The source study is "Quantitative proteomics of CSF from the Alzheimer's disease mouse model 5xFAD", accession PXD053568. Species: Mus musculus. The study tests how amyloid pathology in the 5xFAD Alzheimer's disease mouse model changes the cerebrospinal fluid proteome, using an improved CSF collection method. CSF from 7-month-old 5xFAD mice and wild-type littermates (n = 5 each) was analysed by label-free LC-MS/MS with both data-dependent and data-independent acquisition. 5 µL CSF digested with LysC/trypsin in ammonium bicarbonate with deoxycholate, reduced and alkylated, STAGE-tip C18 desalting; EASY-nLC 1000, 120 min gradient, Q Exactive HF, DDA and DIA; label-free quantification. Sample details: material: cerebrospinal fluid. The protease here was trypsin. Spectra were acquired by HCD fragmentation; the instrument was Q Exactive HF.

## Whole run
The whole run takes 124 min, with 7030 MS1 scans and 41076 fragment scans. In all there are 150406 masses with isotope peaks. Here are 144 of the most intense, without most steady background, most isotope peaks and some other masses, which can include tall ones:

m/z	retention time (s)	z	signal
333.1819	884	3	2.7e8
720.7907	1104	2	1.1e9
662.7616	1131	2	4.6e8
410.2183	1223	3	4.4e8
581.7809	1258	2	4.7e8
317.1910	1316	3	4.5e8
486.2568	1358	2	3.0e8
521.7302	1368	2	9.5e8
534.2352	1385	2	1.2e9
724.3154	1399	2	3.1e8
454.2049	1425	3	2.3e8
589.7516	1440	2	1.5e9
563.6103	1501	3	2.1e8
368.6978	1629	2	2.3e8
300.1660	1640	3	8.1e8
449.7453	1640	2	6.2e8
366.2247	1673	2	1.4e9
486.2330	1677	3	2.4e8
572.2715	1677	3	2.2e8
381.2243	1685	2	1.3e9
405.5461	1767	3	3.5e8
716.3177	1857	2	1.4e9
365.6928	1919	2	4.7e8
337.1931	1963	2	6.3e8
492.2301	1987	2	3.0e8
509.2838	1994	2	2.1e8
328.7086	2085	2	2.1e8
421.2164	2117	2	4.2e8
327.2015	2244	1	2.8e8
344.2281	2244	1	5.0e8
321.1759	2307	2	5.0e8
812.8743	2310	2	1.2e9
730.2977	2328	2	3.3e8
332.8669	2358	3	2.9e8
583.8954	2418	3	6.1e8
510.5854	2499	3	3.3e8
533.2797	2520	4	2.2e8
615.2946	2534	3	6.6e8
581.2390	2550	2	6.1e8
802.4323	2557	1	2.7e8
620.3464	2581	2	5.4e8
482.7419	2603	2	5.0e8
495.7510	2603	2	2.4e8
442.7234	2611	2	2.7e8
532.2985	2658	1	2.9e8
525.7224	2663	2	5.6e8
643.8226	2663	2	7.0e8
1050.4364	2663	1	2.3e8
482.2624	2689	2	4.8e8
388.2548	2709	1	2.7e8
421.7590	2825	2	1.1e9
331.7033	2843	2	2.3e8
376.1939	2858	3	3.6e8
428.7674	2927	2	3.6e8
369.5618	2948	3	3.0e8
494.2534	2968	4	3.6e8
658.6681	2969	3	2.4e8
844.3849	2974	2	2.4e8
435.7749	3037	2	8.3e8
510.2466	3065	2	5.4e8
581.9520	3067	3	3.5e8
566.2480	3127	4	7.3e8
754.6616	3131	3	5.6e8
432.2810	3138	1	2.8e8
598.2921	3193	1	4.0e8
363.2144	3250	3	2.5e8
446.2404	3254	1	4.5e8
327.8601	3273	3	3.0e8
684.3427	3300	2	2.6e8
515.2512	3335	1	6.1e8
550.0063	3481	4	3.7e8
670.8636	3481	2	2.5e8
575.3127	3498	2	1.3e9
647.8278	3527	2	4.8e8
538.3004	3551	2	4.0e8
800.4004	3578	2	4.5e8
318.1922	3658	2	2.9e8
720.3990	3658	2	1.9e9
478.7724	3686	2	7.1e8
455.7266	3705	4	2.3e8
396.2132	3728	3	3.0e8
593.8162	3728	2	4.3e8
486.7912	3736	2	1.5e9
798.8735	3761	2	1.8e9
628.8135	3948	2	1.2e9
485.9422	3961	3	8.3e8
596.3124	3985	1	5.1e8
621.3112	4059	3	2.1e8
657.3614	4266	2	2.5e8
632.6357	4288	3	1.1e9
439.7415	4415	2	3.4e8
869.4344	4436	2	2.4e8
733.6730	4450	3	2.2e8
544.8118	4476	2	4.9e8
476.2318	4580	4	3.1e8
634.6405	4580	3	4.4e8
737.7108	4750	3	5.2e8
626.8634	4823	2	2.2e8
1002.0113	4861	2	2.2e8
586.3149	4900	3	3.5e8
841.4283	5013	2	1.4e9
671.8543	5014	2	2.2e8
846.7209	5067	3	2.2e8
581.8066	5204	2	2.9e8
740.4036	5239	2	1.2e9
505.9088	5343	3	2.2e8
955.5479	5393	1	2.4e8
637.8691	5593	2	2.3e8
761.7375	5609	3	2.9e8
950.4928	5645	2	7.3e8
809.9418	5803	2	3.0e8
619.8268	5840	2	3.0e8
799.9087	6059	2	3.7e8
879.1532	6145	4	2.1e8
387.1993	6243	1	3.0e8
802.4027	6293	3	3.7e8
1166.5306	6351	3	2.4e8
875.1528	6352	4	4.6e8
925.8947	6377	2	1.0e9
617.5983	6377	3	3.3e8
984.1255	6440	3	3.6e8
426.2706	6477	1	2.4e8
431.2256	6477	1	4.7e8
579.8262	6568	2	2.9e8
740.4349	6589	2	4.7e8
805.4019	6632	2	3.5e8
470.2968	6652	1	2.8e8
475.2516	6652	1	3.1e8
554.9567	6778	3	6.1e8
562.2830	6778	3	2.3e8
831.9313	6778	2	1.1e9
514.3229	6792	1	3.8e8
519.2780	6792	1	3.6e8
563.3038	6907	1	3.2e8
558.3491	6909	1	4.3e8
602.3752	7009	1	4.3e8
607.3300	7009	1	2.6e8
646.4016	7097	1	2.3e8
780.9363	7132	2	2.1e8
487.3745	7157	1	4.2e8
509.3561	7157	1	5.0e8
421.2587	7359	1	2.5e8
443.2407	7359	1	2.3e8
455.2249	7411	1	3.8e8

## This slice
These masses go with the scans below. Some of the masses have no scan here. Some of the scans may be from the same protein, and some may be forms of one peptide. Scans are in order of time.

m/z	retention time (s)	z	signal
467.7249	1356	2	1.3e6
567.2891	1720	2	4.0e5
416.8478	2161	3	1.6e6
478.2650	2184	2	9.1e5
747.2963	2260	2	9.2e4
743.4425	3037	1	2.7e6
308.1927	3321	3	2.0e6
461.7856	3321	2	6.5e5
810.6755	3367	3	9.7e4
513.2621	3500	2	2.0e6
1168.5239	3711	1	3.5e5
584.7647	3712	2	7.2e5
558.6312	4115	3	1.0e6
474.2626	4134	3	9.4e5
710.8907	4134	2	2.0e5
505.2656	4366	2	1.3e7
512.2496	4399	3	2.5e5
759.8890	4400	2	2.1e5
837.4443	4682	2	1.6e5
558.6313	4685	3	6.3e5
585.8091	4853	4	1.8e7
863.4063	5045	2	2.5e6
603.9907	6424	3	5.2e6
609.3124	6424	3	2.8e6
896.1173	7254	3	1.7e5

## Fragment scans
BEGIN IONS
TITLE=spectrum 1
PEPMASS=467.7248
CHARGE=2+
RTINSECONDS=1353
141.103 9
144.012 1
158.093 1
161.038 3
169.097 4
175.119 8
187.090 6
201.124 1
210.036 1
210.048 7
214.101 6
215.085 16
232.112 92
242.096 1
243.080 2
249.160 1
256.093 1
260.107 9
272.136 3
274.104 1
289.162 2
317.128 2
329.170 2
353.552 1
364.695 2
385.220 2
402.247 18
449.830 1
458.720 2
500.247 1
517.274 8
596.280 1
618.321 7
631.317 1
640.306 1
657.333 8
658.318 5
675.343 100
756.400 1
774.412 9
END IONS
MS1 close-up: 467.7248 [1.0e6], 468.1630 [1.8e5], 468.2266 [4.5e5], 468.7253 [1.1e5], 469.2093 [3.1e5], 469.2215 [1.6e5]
Peptide matches:
- C[+57.0215]VGTDLNR, very strong
Protein: Carboxypeptidase B2 (Cpb2, Q9JHH6)
Peak labels:
y1	175.119
y2	289.162
y3	402.247
y4	517.274
y5	618.321
y6	675.343
y7	774.412
b2	260.107
b3	317.128
y1-NH3	158.093
y2-NH3	272.136
y3-NH3	385.220
y4-NH3	500.247
y6-H2O	657.333
y6-NH3	658.318
y6-H2O^2	329.170
y7-H2O	756.400
b2-H2O	242.096
a2	232.112
precursor-H2O^2	458.720
int(GTD-H2O)	256.093
int(GTD)	274.104

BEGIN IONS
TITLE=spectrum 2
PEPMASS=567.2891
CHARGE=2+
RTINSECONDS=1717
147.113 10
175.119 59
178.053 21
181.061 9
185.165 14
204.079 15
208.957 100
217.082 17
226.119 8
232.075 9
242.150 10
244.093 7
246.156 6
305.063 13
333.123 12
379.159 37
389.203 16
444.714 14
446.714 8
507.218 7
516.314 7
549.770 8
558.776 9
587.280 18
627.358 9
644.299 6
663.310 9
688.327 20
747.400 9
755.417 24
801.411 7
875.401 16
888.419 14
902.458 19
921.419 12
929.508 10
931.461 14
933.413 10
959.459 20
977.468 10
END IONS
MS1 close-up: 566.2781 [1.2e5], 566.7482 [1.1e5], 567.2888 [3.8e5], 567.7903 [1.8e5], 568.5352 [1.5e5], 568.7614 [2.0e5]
Peptide matches:
- LQDQPNIQR with a sodium ion in place of a proton (+21.982 Da); the site is not settled, strong
Protein: Pregnancy zone protein (Pzp, Q61838)
Peak labels:
y1	175.119
y5	627.358
y6	755.417
y7^2	446.714
b2	242.150
b3	379.159
b4	507.218
b8	959.459
y7-NH3	875.401
a8	931.461
precursor-NH3^2	558.776

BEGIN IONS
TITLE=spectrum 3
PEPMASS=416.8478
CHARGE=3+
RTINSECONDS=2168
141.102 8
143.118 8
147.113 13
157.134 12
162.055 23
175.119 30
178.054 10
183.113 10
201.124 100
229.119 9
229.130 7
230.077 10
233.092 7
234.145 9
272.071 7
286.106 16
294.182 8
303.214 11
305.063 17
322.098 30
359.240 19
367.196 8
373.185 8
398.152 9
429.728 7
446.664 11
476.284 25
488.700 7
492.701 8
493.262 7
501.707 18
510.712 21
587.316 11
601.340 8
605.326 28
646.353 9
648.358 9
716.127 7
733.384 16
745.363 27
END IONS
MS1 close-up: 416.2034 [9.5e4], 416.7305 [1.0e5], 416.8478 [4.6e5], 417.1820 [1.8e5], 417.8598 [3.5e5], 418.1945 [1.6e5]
Peptide matches:
- DLSSSDLSTASK and a calcium ion in place of two protons (+37.947 Da), position not fixed by the fragments, weak
Protein: Pregnancy zone protein (Pzp, Q61838), if the peptide is right
Peak labels:
y1	147.113
y2	234.145
y5	493.262
y10^2	510.712
b2	229.119
y10-H2O^2	501.707
a2	201.124

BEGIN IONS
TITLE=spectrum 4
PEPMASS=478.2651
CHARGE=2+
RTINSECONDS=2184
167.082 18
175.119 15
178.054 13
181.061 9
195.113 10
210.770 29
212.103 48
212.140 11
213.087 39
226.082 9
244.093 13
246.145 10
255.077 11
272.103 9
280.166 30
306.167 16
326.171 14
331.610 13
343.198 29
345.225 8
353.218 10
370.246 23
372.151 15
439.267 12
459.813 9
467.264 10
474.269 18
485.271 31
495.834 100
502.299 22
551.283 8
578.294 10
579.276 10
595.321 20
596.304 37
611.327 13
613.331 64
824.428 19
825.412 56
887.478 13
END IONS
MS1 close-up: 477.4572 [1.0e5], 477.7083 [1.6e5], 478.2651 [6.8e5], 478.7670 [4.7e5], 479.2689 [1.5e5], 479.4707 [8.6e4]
Peptide matches:
- KLQDQPNI, very strong
Protein: Pregnancy zone protein (Pzp, Q61838)
Peak labels:
y2	246.145
y3	343.198
b3	370.246
b4	485.271
b5	613.331
b7	824.428
y3-NH3	326.171
b3-NH3	353.218
b4-H2O	467.264
b5-H2O	595.321
b5-NH3	596.304
int(QDQ)	372.151

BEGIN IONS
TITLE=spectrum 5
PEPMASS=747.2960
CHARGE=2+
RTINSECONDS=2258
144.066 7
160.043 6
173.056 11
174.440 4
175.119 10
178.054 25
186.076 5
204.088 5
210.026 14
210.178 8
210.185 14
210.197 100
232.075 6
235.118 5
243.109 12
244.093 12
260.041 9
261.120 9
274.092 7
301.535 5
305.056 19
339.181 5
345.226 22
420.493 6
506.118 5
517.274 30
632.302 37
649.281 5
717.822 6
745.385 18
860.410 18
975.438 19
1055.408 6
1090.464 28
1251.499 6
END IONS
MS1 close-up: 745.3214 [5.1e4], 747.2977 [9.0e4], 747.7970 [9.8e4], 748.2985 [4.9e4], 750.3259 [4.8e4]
Peptide matches:
- GDAC[+57.0215]DDDIDGDGIR, very strong
Protein: a variant or close relative of Cartilage oligomeric matrix protein (Comp, Q9R0G6)
Peak labels:
y1	175.119
y3	345.226
y5	517.274
y6	632.302
y7	745.385
y8	860.410
y9	975.438
y10	1090.464
b2	173.056
b3	244.093
int(AC[+57.0215])	232.075
int(C[+57.0215]DDD)	506.118

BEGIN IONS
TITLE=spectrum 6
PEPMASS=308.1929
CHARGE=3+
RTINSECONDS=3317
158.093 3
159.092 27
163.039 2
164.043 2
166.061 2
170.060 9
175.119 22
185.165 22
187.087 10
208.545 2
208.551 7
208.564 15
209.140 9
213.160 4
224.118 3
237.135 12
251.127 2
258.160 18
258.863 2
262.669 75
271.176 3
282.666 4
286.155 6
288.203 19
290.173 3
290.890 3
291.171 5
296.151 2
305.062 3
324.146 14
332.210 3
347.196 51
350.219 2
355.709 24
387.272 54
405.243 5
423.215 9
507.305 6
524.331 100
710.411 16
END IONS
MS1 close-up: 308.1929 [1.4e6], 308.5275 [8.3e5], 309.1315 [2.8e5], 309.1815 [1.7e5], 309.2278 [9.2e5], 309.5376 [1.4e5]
Peptide matches:
- IVWHVIR, very strong
Protein: Carboxypeptidase B2 (Cpb2, Q9JHH6)
Peak labels:
y1	175.119
y2	288.203
y3	387.272
y4	524.331
y4^2	262.669
y5	710.411
y5^2	355.709
y6^2	405.243
b2	213.160
y1-NH3	158.093
y2-NH3	271.176
y4-NH3	507.305
y5-NH3^2	347.196
a2	185.165
int(HV-CO)	209.140
int(HV)	237.135
int(VW-CO)	258.160
int(VW)	286.155
int(WH-CO)	296.151
int(WH)	324.146
int(HVI)	350.219
int(VWH)	423.215
W immonium	159.092

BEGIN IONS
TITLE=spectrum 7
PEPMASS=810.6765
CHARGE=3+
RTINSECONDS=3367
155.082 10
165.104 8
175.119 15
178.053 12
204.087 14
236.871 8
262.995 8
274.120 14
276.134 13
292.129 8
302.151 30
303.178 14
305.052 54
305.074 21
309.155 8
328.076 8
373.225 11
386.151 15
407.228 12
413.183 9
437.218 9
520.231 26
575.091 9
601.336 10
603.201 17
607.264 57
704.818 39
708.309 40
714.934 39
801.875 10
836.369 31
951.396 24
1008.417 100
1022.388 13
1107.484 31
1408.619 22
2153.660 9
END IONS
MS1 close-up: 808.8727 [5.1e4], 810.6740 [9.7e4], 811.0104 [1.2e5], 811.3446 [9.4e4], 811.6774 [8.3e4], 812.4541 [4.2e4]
Peptide matches:
- GSFQC[+57.0215]GPC[+57.0215]QPGFVGDQTSGC[+57.0215]QR, very strong
Protein: Cartilage oligomeric matrix protein (Comp, Q9R0G6)
Peak labels:
y1	175.119
y2	303.178
y4	520.231
y5	607.264
y6	708.309
y7	836.369
y8	951.396
y9	1008.417
y10	1107.484
y13	1408.619
y13^2	704.818
b3	292.129
b9	1022.388
b3-H2O	274.120
int(GP)	155.082
int(FQ)	276.134
int(PGF)	302.151
int(PC[+57.0215]Q)	386.151

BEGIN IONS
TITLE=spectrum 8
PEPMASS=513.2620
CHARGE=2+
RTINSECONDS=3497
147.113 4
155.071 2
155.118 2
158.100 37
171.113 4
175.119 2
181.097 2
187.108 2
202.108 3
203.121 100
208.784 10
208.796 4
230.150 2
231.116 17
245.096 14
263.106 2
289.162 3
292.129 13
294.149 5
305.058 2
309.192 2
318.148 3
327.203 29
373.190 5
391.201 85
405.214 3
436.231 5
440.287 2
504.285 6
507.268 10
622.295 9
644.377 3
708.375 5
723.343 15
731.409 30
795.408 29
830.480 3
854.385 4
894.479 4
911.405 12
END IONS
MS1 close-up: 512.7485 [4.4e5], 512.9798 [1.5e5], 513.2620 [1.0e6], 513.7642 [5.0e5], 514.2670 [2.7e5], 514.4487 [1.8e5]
Peptide matches:
- MVSGFIPM[+15.9949]K, very strong
Protein: Pregnancy zone protein (Pzp, Q61838)
Peak labels:
y1	147.113
y2	294.149
y3	391.201
y4	504.285
y6	708.375
y7	795.408
y8	894.479
b2	231.116
b3	318.148
y2-CH4SO	230.150
y3-CH4SO	327.203
y3-H2O	373.190
y4-CH4SO	440.287
y6-CH4SO	644.377
y7-CH4SO	731.409
y8-CH4SO	830.480
a2	203.121
int(VS)	187.108
int(PM[+15.9949])	245.096
int(SGF)	292.129
int(SGFI)	405.214

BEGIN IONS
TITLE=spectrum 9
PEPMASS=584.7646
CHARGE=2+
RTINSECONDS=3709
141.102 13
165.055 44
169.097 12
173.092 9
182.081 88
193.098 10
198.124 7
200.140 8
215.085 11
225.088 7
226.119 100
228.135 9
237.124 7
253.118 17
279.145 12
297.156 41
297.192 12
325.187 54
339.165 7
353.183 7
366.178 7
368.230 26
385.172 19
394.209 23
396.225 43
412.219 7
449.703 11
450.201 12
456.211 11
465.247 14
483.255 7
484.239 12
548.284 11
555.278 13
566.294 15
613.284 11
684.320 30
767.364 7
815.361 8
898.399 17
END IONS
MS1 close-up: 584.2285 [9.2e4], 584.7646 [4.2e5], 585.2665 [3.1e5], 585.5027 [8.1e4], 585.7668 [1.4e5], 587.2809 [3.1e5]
Peptide matches:
- APSAEVEMTAY, very strong
Protein: Pregnancy zone protein (Pzp, Q61838) (or a close relative)
Peak labels:
y1	182.081
y2	253.118
b2	169.097
b5	456.211
b6	555.278
b7	684.320
b8	815.361
b9-H2O	898.399
a2	141.102
a3	228.135
int(PSAE)	385.172
int(PSAEV)	484.239
int(PSAEVE)	613.284

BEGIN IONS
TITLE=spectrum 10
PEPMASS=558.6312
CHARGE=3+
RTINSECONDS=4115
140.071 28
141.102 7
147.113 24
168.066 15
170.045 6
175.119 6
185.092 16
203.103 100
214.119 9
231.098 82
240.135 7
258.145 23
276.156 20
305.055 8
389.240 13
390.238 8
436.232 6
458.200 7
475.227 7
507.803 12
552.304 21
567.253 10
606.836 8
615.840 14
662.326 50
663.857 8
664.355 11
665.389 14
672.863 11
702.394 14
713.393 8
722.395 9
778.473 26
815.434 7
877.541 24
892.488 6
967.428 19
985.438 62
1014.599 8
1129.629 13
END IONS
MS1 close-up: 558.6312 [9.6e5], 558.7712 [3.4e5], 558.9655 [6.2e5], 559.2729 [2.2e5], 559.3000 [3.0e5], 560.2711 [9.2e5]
Peptide matches:
- TEVNTN[+0.9840]HVLIYIEK, very strong
Protein: Pregnancy zone protein (Pzp, Q61838)
Peak labels:
y1	147.113
y2	276.156
y3	389.240
y4	552.304
y5	665.389
y6	778.473
y7	877.541
y8	1014.599
y8^2	507.803
y9	1129.629
y10^2	615.840
y11^2	672.863
y12^2	722.395
b2	231.098
y2-H2O	258.145
y10-H2O^2	606.836
y11-H2O^2	663.857
y11-NH3^2	664.355
y12-H2O^2	713.393
a2	203.103
int(VN)	214.119
int(LIY)	390.238

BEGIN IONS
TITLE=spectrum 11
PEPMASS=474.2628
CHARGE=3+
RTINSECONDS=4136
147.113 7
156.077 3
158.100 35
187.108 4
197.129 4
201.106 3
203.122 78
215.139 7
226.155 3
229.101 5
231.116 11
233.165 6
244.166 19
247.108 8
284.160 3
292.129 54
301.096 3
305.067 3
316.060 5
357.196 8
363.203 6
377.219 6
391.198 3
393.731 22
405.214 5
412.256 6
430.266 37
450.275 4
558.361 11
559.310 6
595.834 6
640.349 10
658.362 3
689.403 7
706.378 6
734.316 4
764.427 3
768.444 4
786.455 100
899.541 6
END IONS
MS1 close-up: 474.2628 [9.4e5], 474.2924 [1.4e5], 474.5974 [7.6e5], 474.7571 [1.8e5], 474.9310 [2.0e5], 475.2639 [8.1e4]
Against scan 8, this peptide measures about 395.26 Da heavier. Shared peaks include that scan's b2 and y1. Moved by the same mass: scan 8's y2 to 689.403 (y6 here), y3 to 786.455 (y7 here), y4 to 899.541 (y8 here).
Peptide matches:
- MVSGFIPMKPSVK, very strong
Protein: Pregnancy zone protein (Pzp, Q61838)
Peak labels:
y1	147.113
y4	430.266
y5	558.361
y6	689.403
y7	786.455
y7^2	393.731
y8	899.541
y8^2	450.275
y11^2	595.834
b2	231.116
y4-H2O	412.256
y7-H2O	768.444
a2	203.122
int(VS)	187.108
int(PM-CO)	201.106
int(KP)	226.155
int(PM)	229.101
int(PSV)	284.160
int(SGF)	292.129
int(PMK)	357.196
int(VSGF)	391.198
int(SGFI)	405.214
int(PMKPSV)	640.349

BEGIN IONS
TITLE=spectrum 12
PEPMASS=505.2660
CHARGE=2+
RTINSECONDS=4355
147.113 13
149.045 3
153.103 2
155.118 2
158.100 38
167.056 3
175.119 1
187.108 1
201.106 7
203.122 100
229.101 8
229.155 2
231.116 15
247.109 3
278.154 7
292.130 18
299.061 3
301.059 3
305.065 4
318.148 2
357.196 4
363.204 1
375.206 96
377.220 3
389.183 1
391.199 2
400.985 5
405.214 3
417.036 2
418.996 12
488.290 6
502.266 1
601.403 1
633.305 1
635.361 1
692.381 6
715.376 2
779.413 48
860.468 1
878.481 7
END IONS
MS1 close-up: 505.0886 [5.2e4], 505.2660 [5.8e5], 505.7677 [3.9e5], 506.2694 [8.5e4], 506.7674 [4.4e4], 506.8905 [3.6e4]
Compared with scan 8, the neutral mass is about 15.99 Da lighter. The peaks in common include that scan's b2, b3 and y1. Moved by the same mass: scan 8's y2 to 278.154, y3 to 375.206, y4 to 488.290, y6 to 692.381, y7 to 779.413.
Peptide matches:
- MVSGFIPMK, very strong
Protein: Pregnancy zone protein (Pzp, Q61838)
Peak labels:
y1	147.113
y2	278.154
y3	375.206
y4	488.290
y5	635.361
y6	692.381
y7	779.413
y8	878.481
b2	231.116
b3	318.148
y3-H2O	357.196
y8-H2O	860.468
a2	203.122
int(VS)	187.108
int(PM-CO)	201.106
int(PM)	229.101
int(SGF)	292.130
int(VSGF)	391.199
int(SGFI)	405.214

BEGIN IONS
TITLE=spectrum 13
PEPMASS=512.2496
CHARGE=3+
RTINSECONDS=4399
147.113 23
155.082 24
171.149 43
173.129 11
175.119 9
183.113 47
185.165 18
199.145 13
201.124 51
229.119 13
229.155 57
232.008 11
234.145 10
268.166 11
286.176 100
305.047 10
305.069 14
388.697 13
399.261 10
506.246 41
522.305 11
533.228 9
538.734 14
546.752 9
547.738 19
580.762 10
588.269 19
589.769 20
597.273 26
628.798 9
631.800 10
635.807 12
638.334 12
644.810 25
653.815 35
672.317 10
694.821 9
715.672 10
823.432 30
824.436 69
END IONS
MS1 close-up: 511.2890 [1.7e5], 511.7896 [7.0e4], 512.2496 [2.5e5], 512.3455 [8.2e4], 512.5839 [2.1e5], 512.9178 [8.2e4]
Peptide matches: no confident match

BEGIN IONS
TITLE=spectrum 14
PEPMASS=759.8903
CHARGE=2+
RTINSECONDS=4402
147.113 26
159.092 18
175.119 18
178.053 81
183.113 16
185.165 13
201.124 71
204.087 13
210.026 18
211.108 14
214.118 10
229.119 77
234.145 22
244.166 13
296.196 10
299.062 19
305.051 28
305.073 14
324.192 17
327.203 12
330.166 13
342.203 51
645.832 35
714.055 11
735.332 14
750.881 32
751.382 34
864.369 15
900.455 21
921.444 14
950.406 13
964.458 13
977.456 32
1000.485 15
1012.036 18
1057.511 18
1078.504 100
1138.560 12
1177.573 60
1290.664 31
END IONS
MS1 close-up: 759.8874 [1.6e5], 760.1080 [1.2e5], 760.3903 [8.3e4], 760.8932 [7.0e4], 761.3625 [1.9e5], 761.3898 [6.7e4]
Peptide matches:
- EVLVTIESSGTFSK with a sodium ion in place of a proton (+21.982 Da); the site is not settled, strong
Protein: Pregnancy zone protein (Pzp, Q61838)
Peak labels:
y1	147.113
y2	234.145
y8	864.369
y9	977.456
y10	1078.504
y11	1177.573
y12	1290.664
y12^2	645.832
b2	229.119
b3	342.203
b11	1138.560
b2-H2O	211.108
b3-H2O	324.192
a2	201.124
precursor-H2O^2	750.881
precursor-H2O^2 iso1	751.382

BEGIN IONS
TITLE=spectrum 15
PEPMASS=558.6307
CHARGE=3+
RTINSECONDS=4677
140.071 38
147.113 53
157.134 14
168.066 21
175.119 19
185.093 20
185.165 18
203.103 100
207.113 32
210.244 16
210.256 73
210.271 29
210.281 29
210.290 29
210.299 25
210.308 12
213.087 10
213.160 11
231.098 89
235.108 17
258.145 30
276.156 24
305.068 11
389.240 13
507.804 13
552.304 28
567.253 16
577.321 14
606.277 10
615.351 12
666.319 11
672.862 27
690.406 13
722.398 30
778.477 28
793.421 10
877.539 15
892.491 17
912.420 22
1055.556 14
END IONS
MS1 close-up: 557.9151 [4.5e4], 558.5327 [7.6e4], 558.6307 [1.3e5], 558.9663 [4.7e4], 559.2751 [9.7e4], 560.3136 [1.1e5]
Same precursor as scan 10, but 9 min later. A modification may sit on another residue here, which would move the fragments between the two sites. The peaks in common include scan 10's y2, y3, y4, y6, y7, y8^2, y11^2 and y12^2.
Peptide matches:
- TEVN[+0.9840]TNHVLIYIEK, strong
- TEVNTN[+0.9840]HVLIYIEK, very weak
The doubt is over which residue is modified.
Protein: Pregnancy zone protein (Pzp, Q61838)
Peak labels under the best match:
y1	147.113
y2	276.156
y3	389.240
y4	552.304
y6	778.477
y7	877.539
y8^2	507.804
y10^2	615.351
y11^2	672.862
y12^2	722.398
b2	231.098
y2-H2O	258.145
b2-H2O	213.087
a2	203.103
int(VL-CO)	185.165
int(VL)	213.160

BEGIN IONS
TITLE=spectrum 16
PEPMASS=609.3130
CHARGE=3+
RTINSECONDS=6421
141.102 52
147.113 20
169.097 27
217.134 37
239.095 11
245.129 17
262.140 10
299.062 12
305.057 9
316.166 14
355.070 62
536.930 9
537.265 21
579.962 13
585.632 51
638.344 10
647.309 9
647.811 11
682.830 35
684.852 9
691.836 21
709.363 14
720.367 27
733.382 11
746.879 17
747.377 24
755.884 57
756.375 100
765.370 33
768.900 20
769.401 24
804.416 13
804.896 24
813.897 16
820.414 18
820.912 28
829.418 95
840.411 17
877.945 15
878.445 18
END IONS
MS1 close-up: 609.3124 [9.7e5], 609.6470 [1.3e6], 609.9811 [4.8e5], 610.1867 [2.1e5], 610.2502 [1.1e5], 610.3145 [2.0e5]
Peptide matches: unidentified

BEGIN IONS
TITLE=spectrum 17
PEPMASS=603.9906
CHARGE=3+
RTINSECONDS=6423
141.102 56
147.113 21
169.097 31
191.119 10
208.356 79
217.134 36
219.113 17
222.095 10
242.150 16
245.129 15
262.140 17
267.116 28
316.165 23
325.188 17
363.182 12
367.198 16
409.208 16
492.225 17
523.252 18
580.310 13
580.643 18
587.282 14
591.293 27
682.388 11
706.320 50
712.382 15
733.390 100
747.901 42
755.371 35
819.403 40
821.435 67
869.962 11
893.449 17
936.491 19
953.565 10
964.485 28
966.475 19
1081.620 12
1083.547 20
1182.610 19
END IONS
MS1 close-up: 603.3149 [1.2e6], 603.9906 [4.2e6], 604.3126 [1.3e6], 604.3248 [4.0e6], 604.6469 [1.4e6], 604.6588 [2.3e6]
Peptide matches: no reliable match

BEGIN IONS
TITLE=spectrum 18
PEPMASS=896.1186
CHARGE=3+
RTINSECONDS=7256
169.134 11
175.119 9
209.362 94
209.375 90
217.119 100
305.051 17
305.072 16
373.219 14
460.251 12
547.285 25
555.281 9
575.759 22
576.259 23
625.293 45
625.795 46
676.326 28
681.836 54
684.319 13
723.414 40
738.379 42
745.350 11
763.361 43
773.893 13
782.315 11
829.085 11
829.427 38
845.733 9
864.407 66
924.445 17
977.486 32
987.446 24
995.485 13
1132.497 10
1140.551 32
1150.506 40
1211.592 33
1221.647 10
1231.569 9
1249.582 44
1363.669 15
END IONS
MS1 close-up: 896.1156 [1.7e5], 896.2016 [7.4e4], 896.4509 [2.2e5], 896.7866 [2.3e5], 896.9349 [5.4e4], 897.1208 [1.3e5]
Peptide matches:
- APSAEVEMTAYVLLAYLTSESSRPT, very strong
Protein: Pregnancy zone protein (Pzp, Q61838)
Peak labels:
y2	217.119
y3	373.219
y4	460.251
y5	547.285
y6	676.326
y7	763.361
y8	864.407
y9	977.486
y10	1140.551
y11	1211.592
b6	555.281
b7	684.319
b10	987.446
b11	1150.506
b12	1249.582
y7-H2O	745.350
b11-H2O	1132.497
b12-H2O	1231.569

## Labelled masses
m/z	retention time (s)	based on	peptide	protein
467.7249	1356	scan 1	C[+57.0215]VGTDLNR	Cpb2
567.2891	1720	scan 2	LQDQPNIQR with a sodium ion in place of a proton (+21.982 Da) (unlocalised)	Pzp
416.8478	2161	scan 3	DLSSSDLSTASK + a calcium ion in place of two protons (+37.947 Da) (site open) (only a guess)	Pzp, if the peptide is right
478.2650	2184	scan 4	KLQDQPNI	Pzp
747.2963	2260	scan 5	GDAC[+57.0215]DDDIDGDGIR	a variant or close relative of Comp
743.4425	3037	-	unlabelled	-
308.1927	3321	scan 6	IVWHVIR	Cpb2
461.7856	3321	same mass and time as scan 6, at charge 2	IVWHVIR	Cpb2
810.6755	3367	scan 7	GSFQC[+57.0215]GPC[+57.0215]QPGFVGDQTSGC[+57.0215]QR	Comp
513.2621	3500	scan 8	MVSGFIPM[+15.9949]K	Pzp
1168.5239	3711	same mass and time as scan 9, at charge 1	APSAEVEMTAY	Pzp (or a close relative)
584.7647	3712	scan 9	APSAEVEMTAY	Pzp (or a close relative)
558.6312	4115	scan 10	TEVNTN[+0.9840]HVLIYIEK	Pzp
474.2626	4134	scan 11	MVSGFIPMKPSVK	Pzp
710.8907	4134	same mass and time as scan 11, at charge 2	MVSGFIPMKPSVK	Pzp
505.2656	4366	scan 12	MVSGFIPMK	Pzp
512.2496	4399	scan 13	unlabelled	-
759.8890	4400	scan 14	EVLVTIESSGTFSK with a sodium ion in place of a proton (+21.982 Da); the site is not settled	Pzp
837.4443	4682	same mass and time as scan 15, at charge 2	TEVN[+0.9840]TNHVLIYIEK (site uncertain)	Pzp
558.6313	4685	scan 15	TEVN[+0.9840]TNHVLIYIEK (site uncertain)	Pzp
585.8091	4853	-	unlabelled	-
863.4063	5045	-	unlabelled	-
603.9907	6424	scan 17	unlabelled	-
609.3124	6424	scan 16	unlabelled	-
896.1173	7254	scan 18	APSAEVEMTAYVLLAYLTSESSRPT	Pzp

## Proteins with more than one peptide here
- Scans 1 and 6: 2 peptides of Carboxypeptidase B2 (Cpb2, Q9JHH6). These scans cover residues 249-256 and 414-420 of its 422 residues.
- Scans 2, 4, 8, 9, 10, 11, 12, 14, 15 and 18: 8 peptides of Pregnancy zone protein (Pzp, Q61838). These scans cover residues 1214-1238, 1293-1306 and 1404-1440 of its 1495 residues. 1 of the peptides could also come from a close relative. Scan 3 may belong here too.
- Scans 5 and 7: 2 peptides of Cartilage oligomeric matrix protein (Comp, Q9R0G6) or of its close relatives.